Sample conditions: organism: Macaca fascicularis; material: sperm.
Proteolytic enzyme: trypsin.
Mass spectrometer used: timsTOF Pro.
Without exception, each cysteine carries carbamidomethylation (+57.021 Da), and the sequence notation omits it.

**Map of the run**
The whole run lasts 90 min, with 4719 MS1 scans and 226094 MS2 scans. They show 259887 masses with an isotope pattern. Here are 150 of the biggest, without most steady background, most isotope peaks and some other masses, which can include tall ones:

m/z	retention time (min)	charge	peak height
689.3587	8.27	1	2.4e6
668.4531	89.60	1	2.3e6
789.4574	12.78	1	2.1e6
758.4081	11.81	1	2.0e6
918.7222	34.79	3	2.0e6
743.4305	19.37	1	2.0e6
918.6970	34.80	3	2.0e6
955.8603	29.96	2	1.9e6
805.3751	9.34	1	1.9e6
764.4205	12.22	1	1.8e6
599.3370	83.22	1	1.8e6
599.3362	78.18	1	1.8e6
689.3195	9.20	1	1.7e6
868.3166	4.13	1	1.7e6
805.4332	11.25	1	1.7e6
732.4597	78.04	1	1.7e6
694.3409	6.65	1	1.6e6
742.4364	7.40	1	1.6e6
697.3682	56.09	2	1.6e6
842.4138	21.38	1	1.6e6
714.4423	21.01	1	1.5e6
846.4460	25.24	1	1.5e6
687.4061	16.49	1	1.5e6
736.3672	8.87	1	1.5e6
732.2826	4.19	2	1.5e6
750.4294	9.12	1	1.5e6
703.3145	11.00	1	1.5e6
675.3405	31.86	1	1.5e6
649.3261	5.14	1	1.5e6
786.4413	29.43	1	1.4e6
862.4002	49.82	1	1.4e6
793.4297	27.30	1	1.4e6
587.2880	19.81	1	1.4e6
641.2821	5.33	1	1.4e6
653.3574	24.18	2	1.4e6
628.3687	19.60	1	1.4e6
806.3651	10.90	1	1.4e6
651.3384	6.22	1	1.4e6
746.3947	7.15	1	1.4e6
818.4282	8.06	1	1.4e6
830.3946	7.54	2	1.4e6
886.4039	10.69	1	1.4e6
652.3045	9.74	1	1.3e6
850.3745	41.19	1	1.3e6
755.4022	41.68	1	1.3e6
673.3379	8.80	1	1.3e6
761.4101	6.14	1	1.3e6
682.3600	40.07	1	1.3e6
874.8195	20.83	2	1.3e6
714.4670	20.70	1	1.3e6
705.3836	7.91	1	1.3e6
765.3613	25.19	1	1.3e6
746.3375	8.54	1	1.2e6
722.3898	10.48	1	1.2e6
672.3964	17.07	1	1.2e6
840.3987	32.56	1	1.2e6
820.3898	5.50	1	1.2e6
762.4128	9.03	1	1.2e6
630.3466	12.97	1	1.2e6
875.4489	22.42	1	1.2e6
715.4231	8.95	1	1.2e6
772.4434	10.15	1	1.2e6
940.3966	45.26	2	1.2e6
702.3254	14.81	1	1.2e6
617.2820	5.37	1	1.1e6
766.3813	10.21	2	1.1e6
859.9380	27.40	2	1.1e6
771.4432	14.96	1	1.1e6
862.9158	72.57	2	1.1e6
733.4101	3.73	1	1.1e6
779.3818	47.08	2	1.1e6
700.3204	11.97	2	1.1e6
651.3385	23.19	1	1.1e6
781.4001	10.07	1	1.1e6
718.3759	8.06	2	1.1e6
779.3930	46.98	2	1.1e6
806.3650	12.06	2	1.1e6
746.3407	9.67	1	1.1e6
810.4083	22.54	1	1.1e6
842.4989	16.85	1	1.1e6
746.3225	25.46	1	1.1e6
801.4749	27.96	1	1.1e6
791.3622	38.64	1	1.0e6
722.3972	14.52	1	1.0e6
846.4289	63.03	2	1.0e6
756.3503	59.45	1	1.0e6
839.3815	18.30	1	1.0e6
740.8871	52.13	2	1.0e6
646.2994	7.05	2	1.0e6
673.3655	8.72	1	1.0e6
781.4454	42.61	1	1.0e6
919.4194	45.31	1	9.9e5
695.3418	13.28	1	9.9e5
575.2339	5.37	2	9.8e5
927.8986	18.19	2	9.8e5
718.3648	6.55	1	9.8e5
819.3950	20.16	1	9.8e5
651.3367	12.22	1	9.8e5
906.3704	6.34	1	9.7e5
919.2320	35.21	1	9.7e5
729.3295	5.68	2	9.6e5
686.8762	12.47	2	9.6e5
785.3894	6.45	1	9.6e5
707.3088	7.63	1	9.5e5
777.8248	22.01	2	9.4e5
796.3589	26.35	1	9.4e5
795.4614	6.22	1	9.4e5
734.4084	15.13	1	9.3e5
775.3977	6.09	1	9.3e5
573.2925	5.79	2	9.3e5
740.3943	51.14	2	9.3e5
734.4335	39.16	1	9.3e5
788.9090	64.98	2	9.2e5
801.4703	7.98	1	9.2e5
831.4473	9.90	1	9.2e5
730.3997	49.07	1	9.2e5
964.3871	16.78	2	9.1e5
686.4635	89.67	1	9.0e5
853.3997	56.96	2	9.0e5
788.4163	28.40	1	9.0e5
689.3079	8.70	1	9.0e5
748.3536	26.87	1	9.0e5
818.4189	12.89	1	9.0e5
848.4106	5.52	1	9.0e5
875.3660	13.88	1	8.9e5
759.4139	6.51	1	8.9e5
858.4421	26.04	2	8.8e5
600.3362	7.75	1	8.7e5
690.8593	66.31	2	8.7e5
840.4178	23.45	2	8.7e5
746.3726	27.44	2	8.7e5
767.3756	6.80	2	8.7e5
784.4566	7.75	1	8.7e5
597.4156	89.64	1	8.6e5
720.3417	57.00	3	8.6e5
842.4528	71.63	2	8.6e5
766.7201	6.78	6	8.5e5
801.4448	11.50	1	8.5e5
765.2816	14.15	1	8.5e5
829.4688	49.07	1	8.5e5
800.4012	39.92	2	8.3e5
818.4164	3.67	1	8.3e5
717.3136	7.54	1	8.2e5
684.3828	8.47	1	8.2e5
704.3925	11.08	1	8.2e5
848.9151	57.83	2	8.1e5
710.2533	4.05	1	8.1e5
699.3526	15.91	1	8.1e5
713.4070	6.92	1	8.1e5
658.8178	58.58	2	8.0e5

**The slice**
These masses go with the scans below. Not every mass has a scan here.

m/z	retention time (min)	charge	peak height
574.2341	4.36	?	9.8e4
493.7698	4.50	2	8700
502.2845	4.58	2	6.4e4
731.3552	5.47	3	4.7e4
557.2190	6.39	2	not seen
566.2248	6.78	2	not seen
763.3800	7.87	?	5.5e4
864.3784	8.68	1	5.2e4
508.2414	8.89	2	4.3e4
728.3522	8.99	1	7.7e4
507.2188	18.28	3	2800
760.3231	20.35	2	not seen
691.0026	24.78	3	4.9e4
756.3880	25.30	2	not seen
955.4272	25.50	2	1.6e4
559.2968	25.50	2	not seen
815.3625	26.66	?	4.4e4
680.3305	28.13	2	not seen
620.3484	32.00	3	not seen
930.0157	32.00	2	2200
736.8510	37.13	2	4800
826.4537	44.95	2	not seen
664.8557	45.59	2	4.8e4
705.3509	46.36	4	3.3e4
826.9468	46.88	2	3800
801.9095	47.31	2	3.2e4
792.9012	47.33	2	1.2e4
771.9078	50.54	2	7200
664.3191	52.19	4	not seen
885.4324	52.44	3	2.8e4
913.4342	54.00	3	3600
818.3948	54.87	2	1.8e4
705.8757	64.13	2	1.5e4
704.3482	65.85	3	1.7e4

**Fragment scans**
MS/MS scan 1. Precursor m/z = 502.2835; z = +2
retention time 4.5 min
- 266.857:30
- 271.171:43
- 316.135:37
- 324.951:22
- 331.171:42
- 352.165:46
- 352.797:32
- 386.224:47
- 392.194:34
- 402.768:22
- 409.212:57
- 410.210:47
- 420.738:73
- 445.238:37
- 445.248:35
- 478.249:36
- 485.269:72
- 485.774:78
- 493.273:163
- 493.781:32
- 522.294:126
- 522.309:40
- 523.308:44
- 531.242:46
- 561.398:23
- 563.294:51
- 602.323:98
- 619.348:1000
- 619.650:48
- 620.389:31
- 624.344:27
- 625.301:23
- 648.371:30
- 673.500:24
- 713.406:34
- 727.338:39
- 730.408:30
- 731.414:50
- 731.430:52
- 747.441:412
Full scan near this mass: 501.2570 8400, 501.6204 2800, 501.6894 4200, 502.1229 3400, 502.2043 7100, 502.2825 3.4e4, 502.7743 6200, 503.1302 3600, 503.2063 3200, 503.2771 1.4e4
What each peak is: 619.35 is y5 | 747.44 is y6 | 493.27 is prec-18^2 | 602.32 is y5-17 | 409.21 is y3 | 522.31 is y4 | 392.19 is y3-17 | 493.78 is prec-17^2
Leading candidate: QQKPIYAR
Confidence: probable, 95%

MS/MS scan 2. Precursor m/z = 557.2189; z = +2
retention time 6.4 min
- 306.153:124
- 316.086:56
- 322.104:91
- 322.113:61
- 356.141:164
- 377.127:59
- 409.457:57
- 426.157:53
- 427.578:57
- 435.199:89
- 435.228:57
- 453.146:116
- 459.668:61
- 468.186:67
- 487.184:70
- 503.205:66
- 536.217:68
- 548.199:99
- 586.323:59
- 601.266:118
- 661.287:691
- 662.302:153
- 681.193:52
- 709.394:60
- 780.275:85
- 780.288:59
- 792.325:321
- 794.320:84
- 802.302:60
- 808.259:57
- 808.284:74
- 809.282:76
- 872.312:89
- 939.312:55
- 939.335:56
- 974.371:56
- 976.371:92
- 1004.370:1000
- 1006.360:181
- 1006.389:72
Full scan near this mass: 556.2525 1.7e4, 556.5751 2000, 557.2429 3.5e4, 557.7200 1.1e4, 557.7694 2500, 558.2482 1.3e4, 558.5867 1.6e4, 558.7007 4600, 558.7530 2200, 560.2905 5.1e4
What each peak is: 661.29 is y5 | 792.33 is y6 | 356.14 is internal-PEE | 306.15 is y2 | 453.15 is b4 | 976.37 is y8 | 872.31 is y7-17 | 435.20 is y3 | 809.28 is b7 13C | 808.28 is b7 | 487.18 is internal-MPEE | 322.11 is b3 | 780.29 is a7 | 939.34 is b8
Leading candidate: HSD[Dehydrated]MPEEMR
Confidence: uncertain, 60%
Other contenders: HS[Dehydrated]DMPEEMR (outside chance, 30%)
These differ only in where the modification sits.

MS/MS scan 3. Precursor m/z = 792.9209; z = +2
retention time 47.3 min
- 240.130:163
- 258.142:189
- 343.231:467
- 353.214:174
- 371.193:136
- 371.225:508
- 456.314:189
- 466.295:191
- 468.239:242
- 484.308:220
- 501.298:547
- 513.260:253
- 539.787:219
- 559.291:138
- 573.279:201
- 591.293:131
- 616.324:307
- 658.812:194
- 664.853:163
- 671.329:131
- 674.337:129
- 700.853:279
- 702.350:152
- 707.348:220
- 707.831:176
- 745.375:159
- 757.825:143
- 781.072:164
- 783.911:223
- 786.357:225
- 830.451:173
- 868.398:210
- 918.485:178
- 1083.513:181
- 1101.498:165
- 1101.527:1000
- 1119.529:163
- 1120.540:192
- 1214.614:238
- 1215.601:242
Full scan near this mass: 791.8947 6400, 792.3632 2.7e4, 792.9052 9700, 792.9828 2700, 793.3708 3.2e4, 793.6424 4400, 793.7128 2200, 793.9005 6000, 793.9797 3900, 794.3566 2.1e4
What each peak is: 1101.53 is y11 | 501.30 is y5 | 371.23 is b4 | 343.23 is a4 | 616.32 is y6 | 1214.61 is y12 | 783.91 is prec-18^2 | 484.31 is b5 | 466.30 is b5-18 | 258.14 is b3 | 456.31 is a5 | 1083.51 is y11-18 | 353.21 is b4-18 | 830.45 is y8 | 240.13 is b3-18
Leading candidate: GSLLIDS[Dehydrated]STIDPAVSK
Confidence: outside chance, 15%
Other contenders: GSLLIDSS[Dehydrated]TIDPAVSK (outside chance, 15%); GSLLID[Dehydrated]SSTIDPAVSK (outside chance, 10%); none of these (uncertain, 60%)
These differ only in where the modification sits.

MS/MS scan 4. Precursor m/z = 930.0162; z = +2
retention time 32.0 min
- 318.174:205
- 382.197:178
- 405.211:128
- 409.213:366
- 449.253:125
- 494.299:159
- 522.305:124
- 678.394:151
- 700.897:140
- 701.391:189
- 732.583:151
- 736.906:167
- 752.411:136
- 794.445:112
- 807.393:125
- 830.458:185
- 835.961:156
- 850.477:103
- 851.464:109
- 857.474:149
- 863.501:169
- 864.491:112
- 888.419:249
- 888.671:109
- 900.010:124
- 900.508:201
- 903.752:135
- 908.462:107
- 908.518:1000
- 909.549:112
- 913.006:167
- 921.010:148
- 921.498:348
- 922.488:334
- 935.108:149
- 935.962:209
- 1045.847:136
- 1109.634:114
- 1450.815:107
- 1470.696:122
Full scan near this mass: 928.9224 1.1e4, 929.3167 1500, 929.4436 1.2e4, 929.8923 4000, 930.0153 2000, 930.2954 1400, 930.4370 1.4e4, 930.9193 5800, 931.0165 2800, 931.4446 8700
What each peak is: 409.21 is b4 | 921.50 is prec-17^2 | 863.50 is y7-18 | 921.01 is prec-18^2 | 522.31 is b5 | 794.45 is y13^2 | 864.49 is y7-17 | 1450.82 is y12 | 850.48 is b8
Leading candidate: TVAHLQTVQHKLAELK[Carbamyl]
Confidence: outside chance, 35%
Other contenders: none of these (favoured, 65%)

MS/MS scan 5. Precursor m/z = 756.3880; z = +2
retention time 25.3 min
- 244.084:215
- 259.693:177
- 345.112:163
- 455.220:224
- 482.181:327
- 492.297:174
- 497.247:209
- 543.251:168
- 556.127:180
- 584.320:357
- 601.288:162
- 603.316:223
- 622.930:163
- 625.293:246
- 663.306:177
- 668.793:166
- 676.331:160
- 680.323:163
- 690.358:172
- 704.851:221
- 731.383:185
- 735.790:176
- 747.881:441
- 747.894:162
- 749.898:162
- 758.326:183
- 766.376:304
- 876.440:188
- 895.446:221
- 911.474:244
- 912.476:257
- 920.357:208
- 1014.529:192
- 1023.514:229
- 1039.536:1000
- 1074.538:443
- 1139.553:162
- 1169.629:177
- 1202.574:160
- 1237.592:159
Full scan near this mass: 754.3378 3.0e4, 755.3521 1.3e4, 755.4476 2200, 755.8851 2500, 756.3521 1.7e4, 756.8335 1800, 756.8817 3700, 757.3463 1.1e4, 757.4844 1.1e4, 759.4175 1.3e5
What each peak is: 1039.54 is y8 | 1074.54 is b9 | 747.88 is prec-17^2 | 584.32 is y9^2 | 912.48 is b8 13C | 911.47 is b8 | 455.22 is b4-18 | 690.36 is y11-17^2 | 601.29 is y4 | 1237.59 is b10
Leading candidate: DQTKPVLEYYQK
Confidence: favoured, 70%
Other contenders: none of these (outside chance, 30%)

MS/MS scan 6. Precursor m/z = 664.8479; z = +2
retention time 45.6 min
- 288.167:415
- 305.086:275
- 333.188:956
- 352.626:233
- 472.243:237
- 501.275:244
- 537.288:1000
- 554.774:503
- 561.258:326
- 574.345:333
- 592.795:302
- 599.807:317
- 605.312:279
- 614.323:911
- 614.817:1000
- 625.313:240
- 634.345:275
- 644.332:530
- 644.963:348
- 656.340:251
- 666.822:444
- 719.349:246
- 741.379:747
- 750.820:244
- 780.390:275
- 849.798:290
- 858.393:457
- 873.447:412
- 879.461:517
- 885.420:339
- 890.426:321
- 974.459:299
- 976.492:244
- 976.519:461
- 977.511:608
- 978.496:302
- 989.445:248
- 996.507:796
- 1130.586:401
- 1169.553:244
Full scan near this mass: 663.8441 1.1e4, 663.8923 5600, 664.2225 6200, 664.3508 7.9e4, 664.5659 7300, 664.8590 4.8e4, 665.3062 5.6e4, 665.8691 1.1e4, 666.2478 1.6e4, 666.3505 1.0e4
What each peak is: 537.29 is y9^2 | 333.19 is y2 | 614.32 is y11^2 | 996.51 is b10 | 644.33 is internal-PFGTQI | 879.46 is y7 | 976.52 is y8 | 1130.59 is y10 | 978.50 is b10-18 | 605.31 is y11-18^2 | 656.34 is prec-17^2
Leading candidate: TPGPPFGTQIWK
Confidence: secure, 99%

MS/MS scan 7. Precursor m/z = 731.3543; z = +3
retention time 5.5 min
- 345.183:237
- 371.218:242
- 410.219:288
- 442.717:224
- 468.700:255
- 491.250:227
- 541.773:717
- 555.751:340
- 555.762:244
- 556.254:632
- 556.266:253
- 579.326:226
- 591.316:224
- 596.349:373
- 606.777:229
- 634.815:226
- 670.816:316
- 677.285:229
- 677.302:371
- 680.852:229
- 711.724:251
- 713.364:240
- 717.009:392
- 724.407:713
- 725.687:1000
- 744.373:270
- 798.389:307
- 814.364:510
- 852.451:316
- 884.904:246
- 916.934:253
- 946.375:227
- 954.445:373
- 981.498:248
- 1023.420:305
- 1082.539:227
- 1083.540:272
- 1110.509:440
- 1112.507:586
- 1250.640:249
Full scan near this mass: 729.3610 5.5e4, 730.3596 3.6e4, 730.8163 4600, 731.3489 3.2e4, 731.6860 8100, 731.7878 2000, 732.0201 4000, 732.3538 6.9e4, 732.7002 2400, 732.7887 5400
What each peak is: 725.69 is prec-17^3 | 541.77 is b9^2 | 724.41 is b6 | 814.36 is y7 | 1110.51 is y10 | 596.35 is b5 | 954.45 is y17^2 | 677.30 is y6 | 670.82 is y12^2 | 852.45 is b7 | 1083.54 is b9 13C | 556.27 is y10^2 13C | 1250.64 is b11 | 981.50 is b8 | 555.76 is y10^2 | 345.18 is y3-17 | 680.85 is b12-18^2 | 491.25 is y4 | 1082.54 is b9 | 579.33 is b5-17
Leading candidate: QRPLTQQETPAQHDAESQK
Confidence: secure, 99%

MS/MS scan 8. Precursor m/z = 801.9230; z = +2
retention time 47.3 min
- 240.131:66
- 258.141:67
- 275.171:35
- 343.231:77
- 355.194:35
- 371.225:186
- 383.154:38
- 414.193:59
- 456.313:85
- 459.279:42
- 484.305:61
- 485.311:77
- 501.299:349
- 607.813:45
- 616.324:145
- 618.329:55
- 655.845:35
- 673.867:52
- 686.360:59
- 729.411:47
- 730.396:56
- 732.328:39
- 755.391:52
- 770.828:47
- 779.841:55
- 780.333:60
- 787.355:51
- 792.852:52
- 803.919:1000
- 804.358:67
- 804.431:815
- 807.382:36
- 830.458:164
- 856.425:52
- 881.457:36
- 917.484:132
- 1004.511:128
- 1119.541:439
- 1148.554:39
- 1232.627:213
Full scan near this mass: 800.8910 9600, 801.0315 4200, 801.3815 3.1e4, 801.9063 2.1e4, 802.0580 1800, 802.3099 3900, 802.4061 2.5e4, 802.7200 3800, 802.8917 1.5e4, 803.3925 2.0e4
What each peak is: 1119.54 is y11 | 501.30 is y5 | 1232.63 is y12 | 371.23 is b4 | 830.46 is y8 | 616.32 is y6 | 917.48 is y9 | 1004.51 is y10 | 456.31 is a5 | 343.23 is a4 | 258.14 is b3 | 240.13 is b3-18 | 484.31 is b5 | 686.36 is b7 | 856.43 is b9-18 | 755.39 is b8-18 | 729.41 is y7 | 607.81 is y12-18^2 | 355.19 is internal-PAVS
Leading candidate: GSLLIDSSTIDPAVSK
Confidence: secure, 99%

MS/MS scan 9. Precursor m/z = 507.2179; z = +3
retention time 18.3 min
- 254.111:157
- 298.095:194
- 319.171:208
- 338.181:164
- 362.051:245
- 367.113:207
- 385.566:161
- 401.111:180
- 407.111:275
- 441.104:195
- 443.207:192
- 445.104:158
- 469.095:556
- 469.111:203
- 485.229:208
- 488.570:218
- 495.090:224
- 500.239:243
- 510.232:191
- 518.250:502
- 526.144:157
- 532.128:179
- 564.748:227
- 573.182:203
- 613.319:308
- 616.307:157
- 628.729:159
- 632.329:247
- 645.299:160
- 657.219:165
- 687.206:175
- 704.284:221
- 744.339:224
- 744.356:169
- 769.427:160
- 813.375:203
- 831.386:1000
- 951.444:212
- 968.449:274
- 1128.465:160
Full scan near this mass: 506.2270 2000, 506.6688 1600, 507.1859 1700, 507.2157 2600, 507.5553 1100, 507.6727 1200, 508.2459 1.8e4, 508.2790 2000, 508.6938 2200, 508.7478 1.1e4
What each peak is: 831.39 is y7 | 613.32 is y5 | 968.45 is y8 | 564.75 is y9^2 | 813.38 is y7-18 | 443.21 is y3 | 744.36 is y6 | 1128.47 is y9
Leading candidate: LDYCHSMGIMHR
Confidence: probable, 90%

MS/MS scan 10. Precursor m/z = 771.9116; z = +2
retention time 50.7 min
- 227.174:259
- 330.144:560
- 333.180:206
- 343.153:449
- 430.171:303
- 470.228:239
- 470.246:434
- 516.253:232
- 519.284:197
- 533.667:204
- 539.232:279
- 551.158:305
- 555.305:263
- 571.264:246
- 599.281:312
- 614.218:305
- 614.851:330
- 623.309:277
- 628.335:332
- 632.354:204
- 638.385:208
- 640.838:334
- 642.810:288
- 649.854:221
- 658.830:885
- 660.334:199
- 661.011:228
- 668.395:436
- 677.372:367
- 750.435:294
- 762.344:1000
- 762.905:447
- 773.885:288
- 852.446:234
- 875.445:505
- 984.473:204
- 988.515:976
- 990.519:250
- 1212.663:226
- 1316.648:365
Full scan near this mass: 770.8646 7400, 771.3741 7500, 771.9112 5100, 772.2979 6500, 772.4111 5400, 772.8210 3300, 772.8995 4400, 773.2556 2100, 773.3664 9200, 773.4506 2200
What each peak is: 762.34 is y5 | 988.52 is y7 | 658.83 is y10^2 | 875.45 is y6 | 762.91 is prec-18^2 | 668.40 is b6 | 470.25 is y3 | 1316.65 is y10 | 599.28 is y4 | 430.17 is internal-YEH | 623.31 is y9^2 | 555.31 is b5 | 227.17 is b2
Leading candidate: LIAEQLLYEHWK
Confidence: secure, 99%

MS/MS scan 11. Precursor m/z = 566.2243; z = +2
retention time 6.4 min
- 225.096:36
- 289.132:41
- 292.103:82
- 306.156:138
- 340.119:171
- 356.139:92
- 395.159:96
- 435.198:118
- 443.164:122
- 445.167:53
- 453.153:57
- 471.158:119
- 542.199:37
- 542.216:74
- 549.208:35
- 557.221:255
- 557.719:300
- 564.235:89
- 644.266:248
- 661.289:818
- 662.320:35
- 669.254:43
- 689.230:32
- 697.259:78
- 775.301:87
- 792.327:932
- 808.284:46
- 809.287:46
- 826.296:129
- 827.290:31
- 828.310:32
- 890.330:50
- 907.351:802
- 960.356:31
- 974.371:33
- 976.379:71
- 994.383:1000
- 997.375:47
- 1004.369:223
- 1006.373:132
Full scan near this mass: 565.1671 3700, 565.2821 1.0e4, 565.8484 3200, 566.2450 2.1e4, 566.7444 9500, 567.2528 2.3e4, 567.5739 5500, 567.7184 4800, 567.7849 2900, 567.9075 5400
What each peak is: 994.38 is y8 | 792.33 is y6 | 661.29 is y5 | 907.35 is y7 | 557.72 is prec-17^2 | 557.22 is prec-18^2 | 644.27 is y5-17 | 340.12 is b3 | 306.16 is y2 | 826.30 is b7 | 443.16 is a4 | 471.16 is b4 | 435.20 is y3 | 356.14 is internal-PEE | 564.24 is y4 | 775.30 is y6-17 | 697.26 is b6 | 976.38 is y8-18 | 453.15 is b4-18 | 445.17 is y7-18^2 | 890.33 is y7-17 | 809.29 is b7-18 13C | 808.28 is b7-18 | 669.25 is a6 | 289.13 is y2-17 | 225.10 is b2
Leading candidate: HSDMPEEMR
Confidence: secure, 99%

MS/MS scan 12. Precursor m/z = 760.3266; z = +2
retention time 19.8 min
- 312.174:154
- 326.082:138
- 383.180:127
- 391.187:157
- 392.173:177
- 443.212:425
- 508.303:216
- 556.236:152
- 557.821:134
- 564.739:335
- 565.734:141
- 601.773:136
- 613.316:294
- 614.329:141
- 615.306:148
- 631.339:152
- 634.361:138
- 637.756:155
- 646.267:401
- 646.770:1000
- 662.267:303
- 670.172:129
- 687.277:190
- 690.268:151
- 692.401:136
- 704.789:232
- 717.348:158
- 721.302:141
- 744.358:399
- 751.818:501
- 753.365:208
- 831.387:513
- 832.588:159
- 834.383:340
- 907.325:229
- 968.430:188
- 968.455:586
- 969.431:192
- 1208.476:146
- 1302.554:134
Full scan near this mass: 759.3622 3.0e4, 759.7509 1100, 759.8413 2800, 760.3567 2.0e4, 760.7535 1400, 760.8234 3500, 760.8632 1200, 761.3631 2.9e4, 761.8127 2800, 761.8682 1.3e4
The same neutral mass as scan 9, at another charge, but 2 min later. Recurring here: scan 9's y3, y5, y6, y7 and y9^2.
What each peak is: 831.39 is y7 | 751.82 is prec-17^2 | 443.21 is y3 | 646.27 is y10^2 | 744.36 is y6 | 564.74 is y9^2 | 613.32 is y5 | 907.33 is b7 | 392.17 is b3 | 637.76 is y10-17^2 | 312.17 is y2 | 1208.48 is b10
Leading candidate: LDYCHSMGIMHR
Confidence: secure, 99%

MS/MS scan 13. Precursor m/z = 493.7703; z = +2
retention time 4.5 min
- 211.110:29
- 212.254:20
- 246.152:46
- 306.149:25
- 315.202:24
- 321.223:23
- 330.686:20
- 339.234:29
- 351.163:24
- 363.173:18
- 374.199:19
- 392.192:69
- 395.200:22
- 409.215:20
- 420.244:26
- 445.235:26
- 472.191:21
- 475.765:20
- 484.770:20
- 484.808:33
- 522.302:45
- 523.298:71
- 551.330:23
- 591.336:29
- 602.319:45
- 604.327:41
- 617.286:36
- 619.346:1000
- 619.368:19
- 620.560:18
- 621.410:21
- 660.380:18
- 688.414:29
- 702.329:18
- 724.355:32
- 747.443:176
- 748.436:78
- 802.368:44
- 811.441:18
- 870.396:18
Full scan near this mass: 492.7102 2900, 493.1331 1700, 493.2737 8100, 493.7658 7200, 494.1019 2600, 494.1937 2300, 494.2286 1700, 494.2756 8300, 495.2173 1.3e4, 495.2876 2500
Compared with scan 1, this peptide measures about 17.03 Da lighter. The peaks in common include scan 1's y3, y4, y5 and y6.
What each peak is: 619.35 is y5 | 747.44 is y6 | 392.19 is y3-17 | 246.15 is y2 | 522.30 is y4 | 602.32 is y5-17 | 724.36 is b6-17 | 339.23 is internal-KPI | 351.16 is b3-17 | 409.22 is y3 | 484.77 is prec-18^2
Leading candidate: [Gln->pyro-Glu]-QQKPIYAR
Confidence: secure, 99%

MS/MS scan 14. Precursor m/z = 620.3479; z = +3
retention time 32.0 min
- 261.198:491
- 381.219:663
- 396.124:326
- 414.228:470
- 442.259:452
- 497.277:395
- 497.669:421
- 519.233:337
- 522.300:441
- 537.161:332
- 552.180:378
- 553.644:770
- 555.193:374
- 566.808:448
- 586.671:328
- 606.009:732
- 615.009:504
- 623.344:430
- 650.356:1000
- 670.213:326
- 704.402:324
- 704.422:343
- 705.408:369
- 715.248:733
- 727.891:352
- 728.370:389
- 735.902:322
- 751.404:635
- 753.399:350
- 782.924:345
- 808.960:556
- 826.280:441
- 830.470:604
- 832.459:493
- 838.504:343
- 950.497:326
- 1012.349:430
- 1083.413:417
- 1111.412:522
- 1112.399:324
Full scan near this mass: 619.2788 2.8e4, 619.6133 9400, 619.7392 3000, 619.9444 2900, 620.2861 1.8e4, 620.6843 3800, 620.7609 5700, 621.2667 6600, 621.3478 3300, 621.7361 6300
What each peak is: no ion series assigned
Leading candidate: no reliable match

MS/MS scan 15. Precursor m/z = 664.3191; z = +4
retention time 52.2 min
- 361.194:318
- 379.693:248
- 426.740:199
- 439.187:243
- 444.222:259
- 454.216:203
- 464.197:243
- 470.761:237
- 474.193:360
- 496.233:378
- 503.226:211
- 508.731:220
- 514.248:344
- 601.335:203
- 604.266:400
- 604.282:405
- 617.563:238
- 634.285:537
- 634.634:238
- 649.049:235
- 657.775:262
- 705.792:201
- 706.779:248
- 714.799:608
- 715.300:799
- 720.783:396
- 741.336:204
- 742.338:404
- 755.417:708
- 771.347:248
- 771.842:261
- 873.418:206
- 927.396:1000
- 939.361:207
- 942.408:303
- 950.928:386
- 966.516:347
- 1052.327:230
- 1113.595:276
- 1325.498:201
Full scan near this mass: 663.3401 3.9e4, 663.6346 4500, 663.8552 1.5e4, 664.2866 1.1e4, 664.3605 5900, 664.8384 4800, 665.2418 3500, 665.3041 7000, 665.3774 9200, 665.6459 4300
What each peak is: 927.40 is y7 | 715.30 is y11^2 13C | 755.42 is b7 | 714.80 is y11^2 | 604.28 is y4 | 474.19 is internal-DPNF | 966.52 is b9 | 514.25 is internal-PSITD | 361.19 is y2 | 657.78 is y10^2 | 771.84 is y12^2 13C | 771.35 is y12^2 | 464.20 is y7^2 | 741.34 is y5 | 705.79 is y11-18^2 | 426.74 is b8^2
Leading candidate: KIPSITDPNFINNCLDAHNEWR
Confidence: probable, 90%

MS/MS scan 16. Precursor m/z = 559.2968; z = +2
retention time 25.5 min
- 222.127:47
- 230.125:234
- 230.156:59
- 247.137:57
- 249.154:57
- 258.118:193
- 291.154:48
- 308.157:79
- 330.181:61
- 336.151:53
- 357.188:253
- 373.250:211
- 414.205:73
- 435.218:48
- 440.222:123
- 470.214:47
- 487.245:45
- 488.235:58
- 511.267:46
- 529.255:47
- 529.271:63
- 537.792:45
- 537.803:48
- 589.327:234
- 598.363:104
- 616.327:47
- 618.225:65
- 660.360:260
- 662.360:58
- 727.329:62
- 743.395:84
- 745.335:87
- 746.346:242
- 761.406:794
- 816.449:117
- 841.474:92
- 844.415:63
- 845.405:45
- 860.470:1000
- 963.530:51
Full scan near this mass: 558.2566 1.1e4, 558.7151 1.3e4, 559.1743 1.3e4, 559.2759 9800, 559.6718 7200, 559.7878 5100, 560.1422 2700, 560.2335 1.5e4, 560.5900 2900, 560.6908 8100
What each peak is: no ion series assigned
Leading candidate: unassigned

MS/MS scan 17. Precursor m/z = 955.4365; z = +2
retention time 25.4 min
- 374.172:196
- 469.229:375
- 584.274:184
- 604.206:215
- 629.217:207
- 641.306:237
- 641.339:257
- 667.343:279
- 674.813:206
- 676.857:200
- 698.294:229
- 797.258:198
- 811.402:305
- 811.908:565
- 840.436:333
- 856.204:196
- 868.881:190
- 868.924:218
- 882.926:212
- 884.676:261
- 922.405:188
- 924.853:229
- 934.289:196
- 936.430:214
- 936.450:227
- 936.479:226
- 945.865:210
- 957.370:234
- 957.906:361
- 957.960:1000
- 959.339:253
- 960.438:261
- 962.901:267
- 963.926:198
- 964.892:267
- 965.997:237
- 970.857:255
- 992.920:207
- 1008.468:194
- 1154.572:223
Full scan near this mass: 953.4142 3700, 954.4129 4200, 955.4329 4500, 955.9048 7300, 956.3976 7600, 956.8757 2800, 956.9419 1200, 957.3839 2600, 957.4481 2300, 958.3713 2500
What each peak is: 811.91 is y17^2 13C | 811.40 is y17^2 | 641.34 is y13^2 | 868.92 is y18^2 | 629.22 is b6 | 676.86 is y14^2
Leading candidate: [Acetyl]-MDPGDAKPGSPEAPSGNLK
Confidence: outside chance, 30%
Other contenders: none of these (favoured, 70%)

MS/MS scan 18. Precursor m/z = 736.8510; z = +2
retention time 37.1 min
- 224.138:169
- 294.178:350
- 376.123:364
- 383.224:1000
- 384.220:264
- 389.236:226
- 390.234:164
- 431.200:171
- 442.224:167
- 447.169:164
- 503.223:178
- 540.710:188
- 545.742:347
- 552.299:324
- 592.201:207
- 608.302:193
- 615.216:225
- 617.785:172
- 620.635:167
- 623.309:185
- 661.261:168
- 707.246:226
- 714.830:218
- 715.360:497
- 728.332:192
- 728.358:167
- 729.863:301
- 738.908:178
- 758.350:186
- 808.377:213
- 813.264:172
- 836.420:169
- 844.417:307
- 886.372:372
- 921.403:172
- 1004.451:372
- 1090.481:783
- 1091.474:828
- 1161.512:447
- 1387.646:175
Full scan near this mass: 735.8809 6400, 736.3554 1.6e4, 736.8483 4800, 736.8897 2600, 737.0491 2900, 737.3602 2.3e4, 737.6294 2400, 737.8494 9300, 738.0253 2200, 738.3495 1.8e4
What each peak is: 383.22 is b4 | 1091.47 is y8 13C | 1090.48 is y8 | 715.36 is y5 | 1161.51 is y9 | 376.12 is internal-SCQ | 294.18 is b3-18 | 545.74 is y8^2 | 552.30 is y4 | 389.24 is y3 | 615.22 is internal-CQYY | 728.33 is prec-17^2 | 758.35 is b7 | 921.40 is b8
Leading candidate: PTLASCQYYLEK
Confidence: probable, 90%

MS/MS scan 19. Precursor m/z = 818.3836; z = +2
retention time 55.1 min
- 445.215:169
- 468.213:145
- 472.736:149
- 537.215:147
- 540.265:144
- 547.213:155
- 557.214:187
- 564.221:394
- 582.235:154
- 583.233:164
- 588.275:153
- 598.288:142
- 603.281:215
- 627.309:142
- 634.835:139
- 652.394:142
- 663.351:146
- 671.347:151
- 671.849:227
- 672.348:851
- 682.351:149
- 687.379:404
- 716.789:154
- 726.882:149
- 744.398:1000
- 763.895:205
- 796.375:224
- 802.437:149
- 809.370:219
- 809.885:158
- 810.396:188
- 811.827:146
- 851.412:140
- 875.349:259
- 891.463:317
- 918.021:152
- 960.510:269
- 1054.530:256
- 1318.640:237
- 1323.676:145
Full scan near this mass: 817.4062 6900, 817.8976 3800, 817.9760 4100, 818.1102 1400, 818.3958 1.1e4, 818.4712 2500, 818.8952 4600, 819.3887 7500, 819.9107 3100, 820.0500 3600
What each peak is: 744.40 is y7 | 687.38 is y6 | 564.22 is b5-18 | 891.46 is y8 | 1054.53 is y9 | 1318.64 is y11 | 809.37 is prec-18^2 | 582.24 is b5
Leading candidate: STETYYFGPLLCGK
Confidence: probable, 90%

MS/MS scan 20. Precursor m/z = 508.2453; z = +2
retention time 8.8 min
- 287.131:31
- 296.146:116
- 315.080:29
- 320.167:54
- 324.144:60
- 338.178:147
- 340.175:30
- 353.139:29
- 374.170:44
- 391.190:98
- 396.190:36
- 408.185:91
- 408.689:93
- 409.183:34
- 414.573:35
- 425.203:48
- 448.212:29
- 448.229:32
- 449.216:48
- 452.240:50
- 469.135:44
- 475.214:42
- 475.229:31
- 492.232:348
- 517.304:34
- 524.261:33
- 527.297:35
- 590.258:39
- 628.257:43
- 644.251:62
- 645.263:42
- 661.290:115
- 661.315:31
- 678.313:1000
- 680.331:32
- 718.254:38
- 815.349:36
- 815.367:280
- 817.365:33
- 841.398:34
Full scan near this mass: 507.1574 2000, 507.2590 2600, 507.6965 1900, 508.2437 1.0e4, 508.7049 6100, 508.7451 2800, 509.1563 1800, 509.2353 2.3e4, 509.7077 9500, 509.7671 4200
What each peak is: 678.31 is y5 | 492.23 is y4 | 815.37 is y6 | 338.18 is b3 | 296.15 is internal-HW-28 | 661.29 is y5-17 | 391.19 is y3 | 408.69 is y6^2 13C | 408.19 is y6^2 | 324.14 is internal-HW | 320.17 is b3-18 | 374.17 is y3-17 | 475.21 is y4-17 | 524.26 is b4 | 287.13 is y2-17
Leading candidate: SLHWTSER
Confidence: secure, 99%

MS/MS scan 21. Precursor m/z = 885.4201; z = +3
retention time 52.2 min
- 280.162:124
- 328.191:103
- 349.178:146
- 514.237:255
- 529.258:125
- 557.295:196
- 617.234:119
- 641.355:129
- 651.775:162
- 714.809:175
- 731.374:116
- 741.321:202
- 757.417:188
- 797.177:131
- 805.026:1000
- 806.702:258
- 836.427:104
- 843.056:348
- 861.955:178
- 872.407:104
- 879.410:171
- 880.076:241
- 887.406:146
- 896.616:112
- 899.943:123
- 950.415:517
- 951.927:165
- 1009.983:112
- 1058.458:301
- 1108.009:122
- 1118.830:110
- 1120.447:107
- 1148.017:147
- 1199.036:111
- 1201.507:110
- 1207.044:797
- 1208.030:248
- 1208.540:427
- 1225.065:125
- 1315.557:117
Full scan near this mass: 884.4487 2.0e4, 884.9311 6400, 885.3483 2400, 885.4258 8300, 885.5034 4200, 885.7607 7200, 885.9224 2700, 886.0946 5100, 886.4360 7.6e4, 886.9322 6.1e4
What each peak is: 805.03 is y20^3 | 1207.04 is y20^2 | 950.42 is y15^2 | 1058.46 is y17^2 | 557.30 is b10^2 | 714.81 is y11^2 | 879.41 is prec-18^3
Leading candidate: KIPSITDPNFINNCLDAHNEWR
Confidence: uncertain, 60%
Other contenders: none of these (uncertain, 40%)

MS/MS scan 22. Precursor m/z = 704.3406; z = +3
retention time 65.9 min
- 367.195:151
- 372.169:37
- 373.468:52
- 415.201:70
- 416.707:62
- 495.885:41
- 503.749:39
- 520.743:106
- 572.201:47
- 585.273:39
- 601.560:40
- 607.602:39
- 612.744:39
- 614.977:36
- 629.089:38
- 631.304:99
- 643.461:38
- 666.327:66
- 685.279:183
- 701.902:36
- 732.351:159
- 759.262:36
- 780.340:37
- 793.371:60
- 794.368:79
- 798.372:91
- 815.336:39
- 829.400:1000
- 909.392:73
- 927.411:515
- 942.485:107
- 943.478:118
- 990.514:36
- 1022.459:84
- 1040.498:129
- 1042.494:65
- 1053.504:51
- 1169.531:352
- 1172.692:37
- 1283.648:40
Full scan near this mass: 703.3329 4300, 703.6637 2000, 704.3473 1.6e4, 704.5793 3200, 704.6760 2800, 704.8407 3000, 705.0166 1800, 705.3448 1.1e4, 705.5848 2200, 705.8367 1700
What each peak is: 829.40 is y7 | 927.41 is b8 | 1169.53 is b10 | 732.35 is y6 | 367.20 is y3 | 1040.50 is b9 | 942.49 is y8 | 631.30 is y5 | 798.37 is b7 | 415.20 is y7^2 | 572.20 is b5 | 585.27 is b10^2
Leading candidate: FDGDHLLEIELPTTYYGK
Confidence: secure, 99%

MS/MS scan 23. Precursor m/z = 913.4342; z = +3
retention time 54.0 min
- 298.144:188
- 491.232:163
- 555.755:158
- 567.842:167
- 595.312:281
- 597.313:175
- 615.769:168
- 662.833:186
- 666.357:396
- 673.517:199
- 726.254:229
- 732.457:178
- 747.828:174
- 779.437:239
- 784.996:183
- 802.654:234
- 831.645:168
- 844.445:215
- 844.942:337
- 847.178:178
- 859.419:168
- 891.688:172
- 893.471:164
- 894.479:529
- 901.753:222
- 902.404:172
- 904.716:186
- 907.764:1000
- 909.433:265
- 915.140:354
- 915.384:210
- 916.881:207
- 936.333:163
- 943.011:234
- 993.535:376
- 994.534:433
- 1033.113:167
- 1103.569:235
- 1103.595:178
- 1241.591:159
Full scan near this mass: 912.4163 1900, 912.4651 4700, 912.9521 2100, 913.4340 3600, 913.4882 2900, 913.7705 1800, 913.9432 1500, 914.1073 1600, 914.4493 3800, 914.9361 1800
What each peak is: 907.76 is prec-17^3 | 666.36 is y6 | 993.54 is y18^2 | 595.31 is y5 | 779.44 is y7 | 943.01 is y17^2 | 915.38 is b16-17^2 | 1103.60 is y20^2 | 893.47 is y16^2 | 936.33 is b8-17
Leading candidate: QEDCGYTVVNSHQSQLLIAGYLSR
Confidence: probable, 90%

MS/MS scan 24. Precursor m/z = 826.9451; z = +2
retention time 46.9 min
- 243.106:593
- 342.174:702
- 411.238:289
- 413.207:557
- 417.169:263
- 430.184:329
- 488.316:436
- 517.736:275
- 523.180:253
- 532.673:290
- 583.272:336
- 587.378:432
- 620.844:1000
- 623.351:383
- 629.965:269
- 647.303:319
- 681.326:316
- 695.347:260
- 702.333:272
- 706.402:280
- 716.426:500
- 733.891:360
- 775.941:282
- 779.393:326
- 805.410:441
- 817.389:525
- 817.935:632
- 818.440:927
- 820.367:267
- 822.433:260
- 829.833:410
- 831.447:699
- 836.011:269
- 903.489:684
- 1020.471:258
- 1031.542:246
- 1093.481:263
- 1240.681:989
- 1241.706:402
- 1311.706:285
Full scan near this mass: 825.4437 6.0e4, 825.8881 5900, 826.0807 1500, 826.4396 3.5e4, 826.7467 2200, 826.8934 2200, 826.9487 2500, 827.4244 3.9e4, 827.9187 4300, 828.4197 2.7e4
What each peak is: 620.84 is y11^2 | 1240.68 is y11 | 818.44 is prec-17^2 | 342.17 is b3 | 831.45 is y7 | 817.94 is prec-18^2 | 243.11 is b2 | 413.21 is b4 | 716.43 is y6 | 805.41 is b8-17 | 488.32 is y4 | 587.38 is y5 | 623.35 is b6 | 1311.71 is y12 | 822.43 is b8
Leading candidate: QNVAPLQAN[Deamidated]EVSILR
Confidence: secure, 98%

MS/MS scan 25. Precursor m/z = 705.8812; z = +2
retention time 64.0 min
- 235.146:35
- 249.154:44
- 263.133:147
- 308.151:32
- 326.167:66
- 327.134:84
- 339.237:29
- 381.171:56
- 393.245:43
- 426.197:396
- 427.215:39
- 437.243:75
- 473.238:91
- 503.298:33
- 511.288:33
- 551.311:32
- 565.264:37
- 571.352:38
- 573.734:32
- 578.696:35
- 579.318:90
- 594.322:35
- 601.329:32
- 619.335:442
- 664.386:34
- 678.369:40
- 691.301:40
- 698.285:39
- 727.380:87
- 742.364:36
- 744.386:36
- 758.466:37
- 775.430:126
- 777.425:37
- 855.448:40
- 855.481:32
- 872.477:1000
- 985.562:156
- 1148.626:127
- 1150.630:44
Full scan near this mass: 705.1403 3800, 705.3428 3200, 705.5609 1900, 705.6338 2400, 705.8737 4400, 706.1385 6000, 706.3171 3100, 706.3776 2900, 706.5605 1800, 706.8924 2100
What each peak is: 872.48 is y8 | 619.34 is y5 | 426.20 is b3 | 985.56 is y9 | 263.13 is b2 | 1148.63 is y10 | 775.43 is y7 | 326.17 is internal-VPE | 393.25 is y3 | 855.45 is y8-17 | 601.33 is y5-18
Leading candidate: VYYLPGVPEVFK
Confidence: secure, 99%

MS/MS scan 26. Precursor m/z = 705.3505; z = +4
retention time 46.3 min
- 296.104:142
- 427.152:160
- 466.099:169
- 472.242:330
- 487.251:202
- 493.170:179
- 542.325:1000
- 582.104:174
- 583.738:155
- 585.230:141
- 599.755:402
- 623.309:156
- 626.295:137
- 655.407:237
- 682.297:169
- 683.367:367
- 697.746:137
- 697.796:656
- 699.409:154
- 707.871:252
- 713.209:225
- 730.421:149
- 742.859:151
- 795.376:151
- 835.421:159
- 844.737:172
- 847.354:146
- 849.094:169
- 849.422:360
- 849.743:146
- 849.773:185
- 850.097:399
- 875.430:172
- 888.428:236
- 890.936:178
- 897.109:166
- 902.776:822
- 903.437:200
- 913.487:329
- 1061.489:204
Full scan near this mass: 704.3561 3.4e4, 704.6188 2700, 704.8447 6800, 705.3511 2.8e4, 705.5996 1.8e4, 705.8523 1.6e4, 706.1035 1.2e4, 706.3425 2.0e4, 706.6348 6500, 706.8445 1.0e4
What each peak is: 542.33 is y5 | 849.42 is y21^3 13C | 913.49 is y8 | 707.87 is y12^2 | 655.41 is y6 | 849.09 is y21^3 | 427.15 is internal-SSDH
Leading candidate: LCYSSDHEK[Carbamyl]LKPQYLEELPGQLK
Confidence: outside chance, 20%
Other contenders: [Carbamyl]-LCYSSDHEKLKPQYLEELPGQLK (outside chance, 10%); LCYSSDHEKLK[Carbamyl]PQYLEELPGQLK (outside chance, 10%); none of these (uncertain, 60%)
These differ only in where the modification sits.

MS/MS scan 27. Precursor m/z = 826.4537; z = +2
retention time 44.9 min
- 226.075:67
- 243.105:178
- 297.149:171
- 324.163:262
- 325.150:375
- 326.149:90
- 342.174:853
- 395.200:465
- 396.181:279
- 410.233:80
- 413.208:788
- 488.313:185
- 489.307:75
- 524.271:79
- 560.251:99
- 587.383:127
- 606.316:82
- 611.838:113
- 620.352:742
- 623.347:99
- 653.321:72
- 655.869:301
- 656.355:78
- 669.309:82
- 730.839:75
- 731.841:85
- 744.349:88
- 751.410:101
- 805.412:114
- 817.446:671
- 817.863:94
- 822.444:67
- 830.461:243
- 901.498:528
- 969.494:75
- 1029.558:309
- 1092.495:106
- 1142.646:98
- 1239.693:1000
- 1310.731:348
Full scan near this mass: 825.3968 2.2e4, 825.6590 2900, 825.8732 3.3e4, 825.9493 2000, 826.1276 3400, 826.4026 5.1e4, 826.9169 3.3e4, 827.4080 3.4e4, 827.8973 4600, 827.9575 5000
Compared with scan 24, this peptide measures about 0.98 Da lighter. The peaks in common include scan 24's b2, b3, b4, b6, b8, y4 and y5. Shifted by that mass, divided by the ion's charge: that scan's y7 to 830.46, y11 to 1239.69, y11^2 to 620.35, y12 to 1310.73.
What each peak is: 1239.69 is y11 | 342.17 is b3 | 413.21 is b4 | 620.35 is y11^2 | 817.45 is prec-18^2 | 901.50 is y8 | 395.20 is b4-18 | 325.15 is b3-17 | 1310.73 is y12 | 1029.56 is y9 | 655.87 is y12^2 | 396.18 is b4-17 | 324.16 is b3-18 | 830.46 is y7 | 488.31 is y4 | 243.11 is b2 | 587.38 is y5 | 805.41 is b8-17 | 611.84 is y11-17^2 | 751.41 is b7 | 623.35 is b6 | 1142.65 is y10 | 606.32 is b6-17 | 410.23 is internal-APLQ | 653.32 is internal-PLQANE | 822.44 is b8
Leading candidate: QNVAPLQANEVSILR
Confidence: secure, 99%

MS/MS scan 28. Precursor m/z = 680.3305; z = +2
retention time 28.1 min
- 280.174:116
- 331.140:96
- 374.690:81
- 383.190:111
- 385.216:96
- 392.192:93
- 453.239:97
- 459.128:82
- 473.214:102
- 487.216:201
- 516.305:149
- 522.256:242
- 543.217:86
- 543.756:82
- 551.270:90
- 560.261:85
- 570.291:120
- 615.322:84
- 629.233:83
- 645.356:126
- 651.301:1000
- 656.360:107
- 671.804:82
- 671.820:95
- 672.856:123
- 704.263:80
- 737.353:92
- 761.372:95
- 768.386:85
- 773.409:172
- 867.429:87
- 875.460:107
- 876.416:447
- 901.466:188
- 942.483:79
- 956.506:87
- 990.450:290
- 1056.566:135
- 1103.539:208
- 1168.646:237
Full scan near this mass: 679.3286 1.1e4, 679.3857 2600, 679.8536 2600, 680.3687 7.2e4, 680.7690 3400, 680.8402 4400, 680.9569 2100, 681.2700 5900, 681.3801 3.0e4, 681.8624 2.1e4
What each peak is: 901.47 is y7 | 773.41 is y6 | 516.31 is y4 | 645.36 is y5 | 570.29 is y9-18^2 | 331.14 is b3 | 385.22 is y3-18 | 671.82 is prec-17^2
Leading candidate: MAQQQQELQQK
Confidence: secure, 99%

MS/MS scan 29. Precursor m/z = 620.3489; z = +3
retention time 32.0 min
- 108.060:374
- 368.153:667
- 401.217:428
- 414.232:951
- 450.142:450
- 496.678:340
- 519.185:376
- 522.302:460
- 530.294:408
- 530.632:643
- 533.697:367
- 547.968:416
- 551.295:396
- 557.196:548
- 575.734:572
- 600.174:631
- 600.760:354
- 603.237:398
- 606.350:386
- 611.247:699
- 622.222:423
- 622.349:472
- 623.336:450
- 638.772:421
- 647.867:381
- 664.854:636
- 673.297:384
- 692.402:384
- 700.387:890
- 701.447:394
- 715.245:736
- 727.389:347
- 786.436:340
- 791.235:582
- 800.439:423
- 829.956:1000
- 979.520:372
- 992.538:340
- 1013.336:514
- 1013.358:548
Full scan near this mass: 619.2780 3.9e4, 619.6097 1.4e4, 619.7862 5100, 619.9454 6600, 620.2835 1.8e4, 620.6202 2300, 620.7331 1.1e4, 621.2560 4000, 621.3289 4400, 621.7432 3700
What each peak is: no ion series assigned
Leading candidate: not identified

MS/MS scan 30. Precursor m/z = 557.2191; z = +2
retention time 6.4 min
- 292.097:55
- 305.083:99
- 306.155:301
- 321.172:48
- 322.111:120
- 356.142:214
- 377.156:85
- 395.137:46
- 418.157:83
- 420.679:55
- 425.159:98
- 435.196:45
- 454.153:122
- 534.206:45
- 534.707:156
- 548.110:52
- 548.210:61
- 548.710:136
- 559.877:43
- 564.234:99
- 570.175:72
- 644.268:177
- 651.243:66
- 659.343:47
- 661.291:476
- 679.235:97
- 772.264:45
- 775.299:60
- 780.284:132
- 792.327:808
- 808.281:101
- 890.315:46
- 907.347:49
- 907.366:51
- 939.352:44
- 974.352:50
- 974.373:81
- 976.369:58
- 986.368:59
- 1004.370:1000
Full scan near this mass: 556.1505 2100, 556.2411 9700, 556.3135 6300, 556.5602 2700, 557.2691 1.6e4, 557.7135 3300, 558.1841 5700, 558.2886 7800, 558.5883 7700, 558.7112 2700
Relative to scan 11, the neutral mass is about 18.01 Da lighter. Shared peaks include scan 11's y2, y3, y4, y5, y6 and y7. Shifted by that mass: that scan's b3 to 322.11, b6 to 679.24, b7 to 808.28, y8 to 976.37.
What each peak is: 792.33 is y6 | 661.29 is y5 | 306.16 is y2 | 356.14 is internal-PEE | 644.27 is y5-17 | 548.71 is prec-17^2 | 780.28 is a7 | 322.11 is b3 | 808.28 is b7 | 564.23 is y4 | 679.24 is b6 | 651.24 is a6 | 548.21 is prec-18^2 | 775.30 is y6-17 | 976.37 is y8 | 907.37 is y7 | 890.32 is y7-17 | 435.20 is y3
Leading candidate: HS[Dehydrated]DMPEEMR
Confidence: probable, 85%
Other contenders: none of these (outside chance, 15%)

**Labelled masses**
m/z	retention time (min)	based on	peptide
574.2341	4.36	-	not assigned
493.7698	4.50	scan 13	[Gln->pyro-Glu]-QQKPIYAR
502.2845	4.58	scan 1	QQKPIYAR
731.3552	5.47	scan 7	QRPLTQQETPAQHDAESQK
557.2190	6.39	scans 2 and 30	HS[Dehydrated]DMPEEMR
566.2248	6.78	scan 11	HSDMPEEMR
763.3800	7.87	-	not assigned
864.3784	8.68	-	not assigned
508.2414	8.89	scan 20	SLHWTSER
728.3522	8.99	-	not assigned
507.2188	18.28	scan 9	LDYCHSMGIMHR
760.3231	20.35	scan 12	LDYCHSMGIMHR
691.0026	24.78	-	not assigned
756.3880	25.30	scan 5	DQTKPVLEYYQK (uncertain)
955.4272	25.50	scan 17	[Acetyl]-MDPGDAKPGSPEAPSGNLK (only a guess)
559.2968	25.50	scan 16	not assigned
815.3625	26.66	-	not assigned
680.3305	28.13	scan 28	MAQQQQELQQK
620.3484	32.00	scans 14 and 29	not assigned
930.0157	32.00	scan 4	TVAHLQTVQHKLAELK[Carbamyl] (only a guess)
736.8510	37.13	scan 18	PTLASCQYYLEK
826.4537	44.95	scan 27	QNVAPLQANEVSILR
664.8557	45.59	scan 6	TPGPPFGTQIWK
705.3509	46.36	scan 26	LCYSSDHEK[Carbamyl]LKPQYLEELPGQLK (only a guess)
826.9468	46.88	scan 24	QNVAPLQAN[Deamidated]EVSILR
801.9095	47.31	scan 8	GSLLIDSSTIDPAVSK
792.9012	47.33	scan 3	GSLLIDS[Dehydrated]STIDPAVSK (only a guess)
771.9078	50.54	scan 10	LIAEQLLYEHWK
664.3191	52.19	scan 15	KIPSITDPNFINNCLDAHNEWR
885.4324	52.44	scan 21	KIPSITDPNFINNCLDAHNEWR (uncertain)
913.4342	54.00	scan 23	QEDCGYTVVNSHQSQLLIAGYLSR
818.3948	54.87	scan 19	STETYYFGPLLCGK
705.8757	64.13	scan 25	VYYLPGVPEVFK
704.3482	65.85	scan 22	FDGDHLLEIELPTTYYGK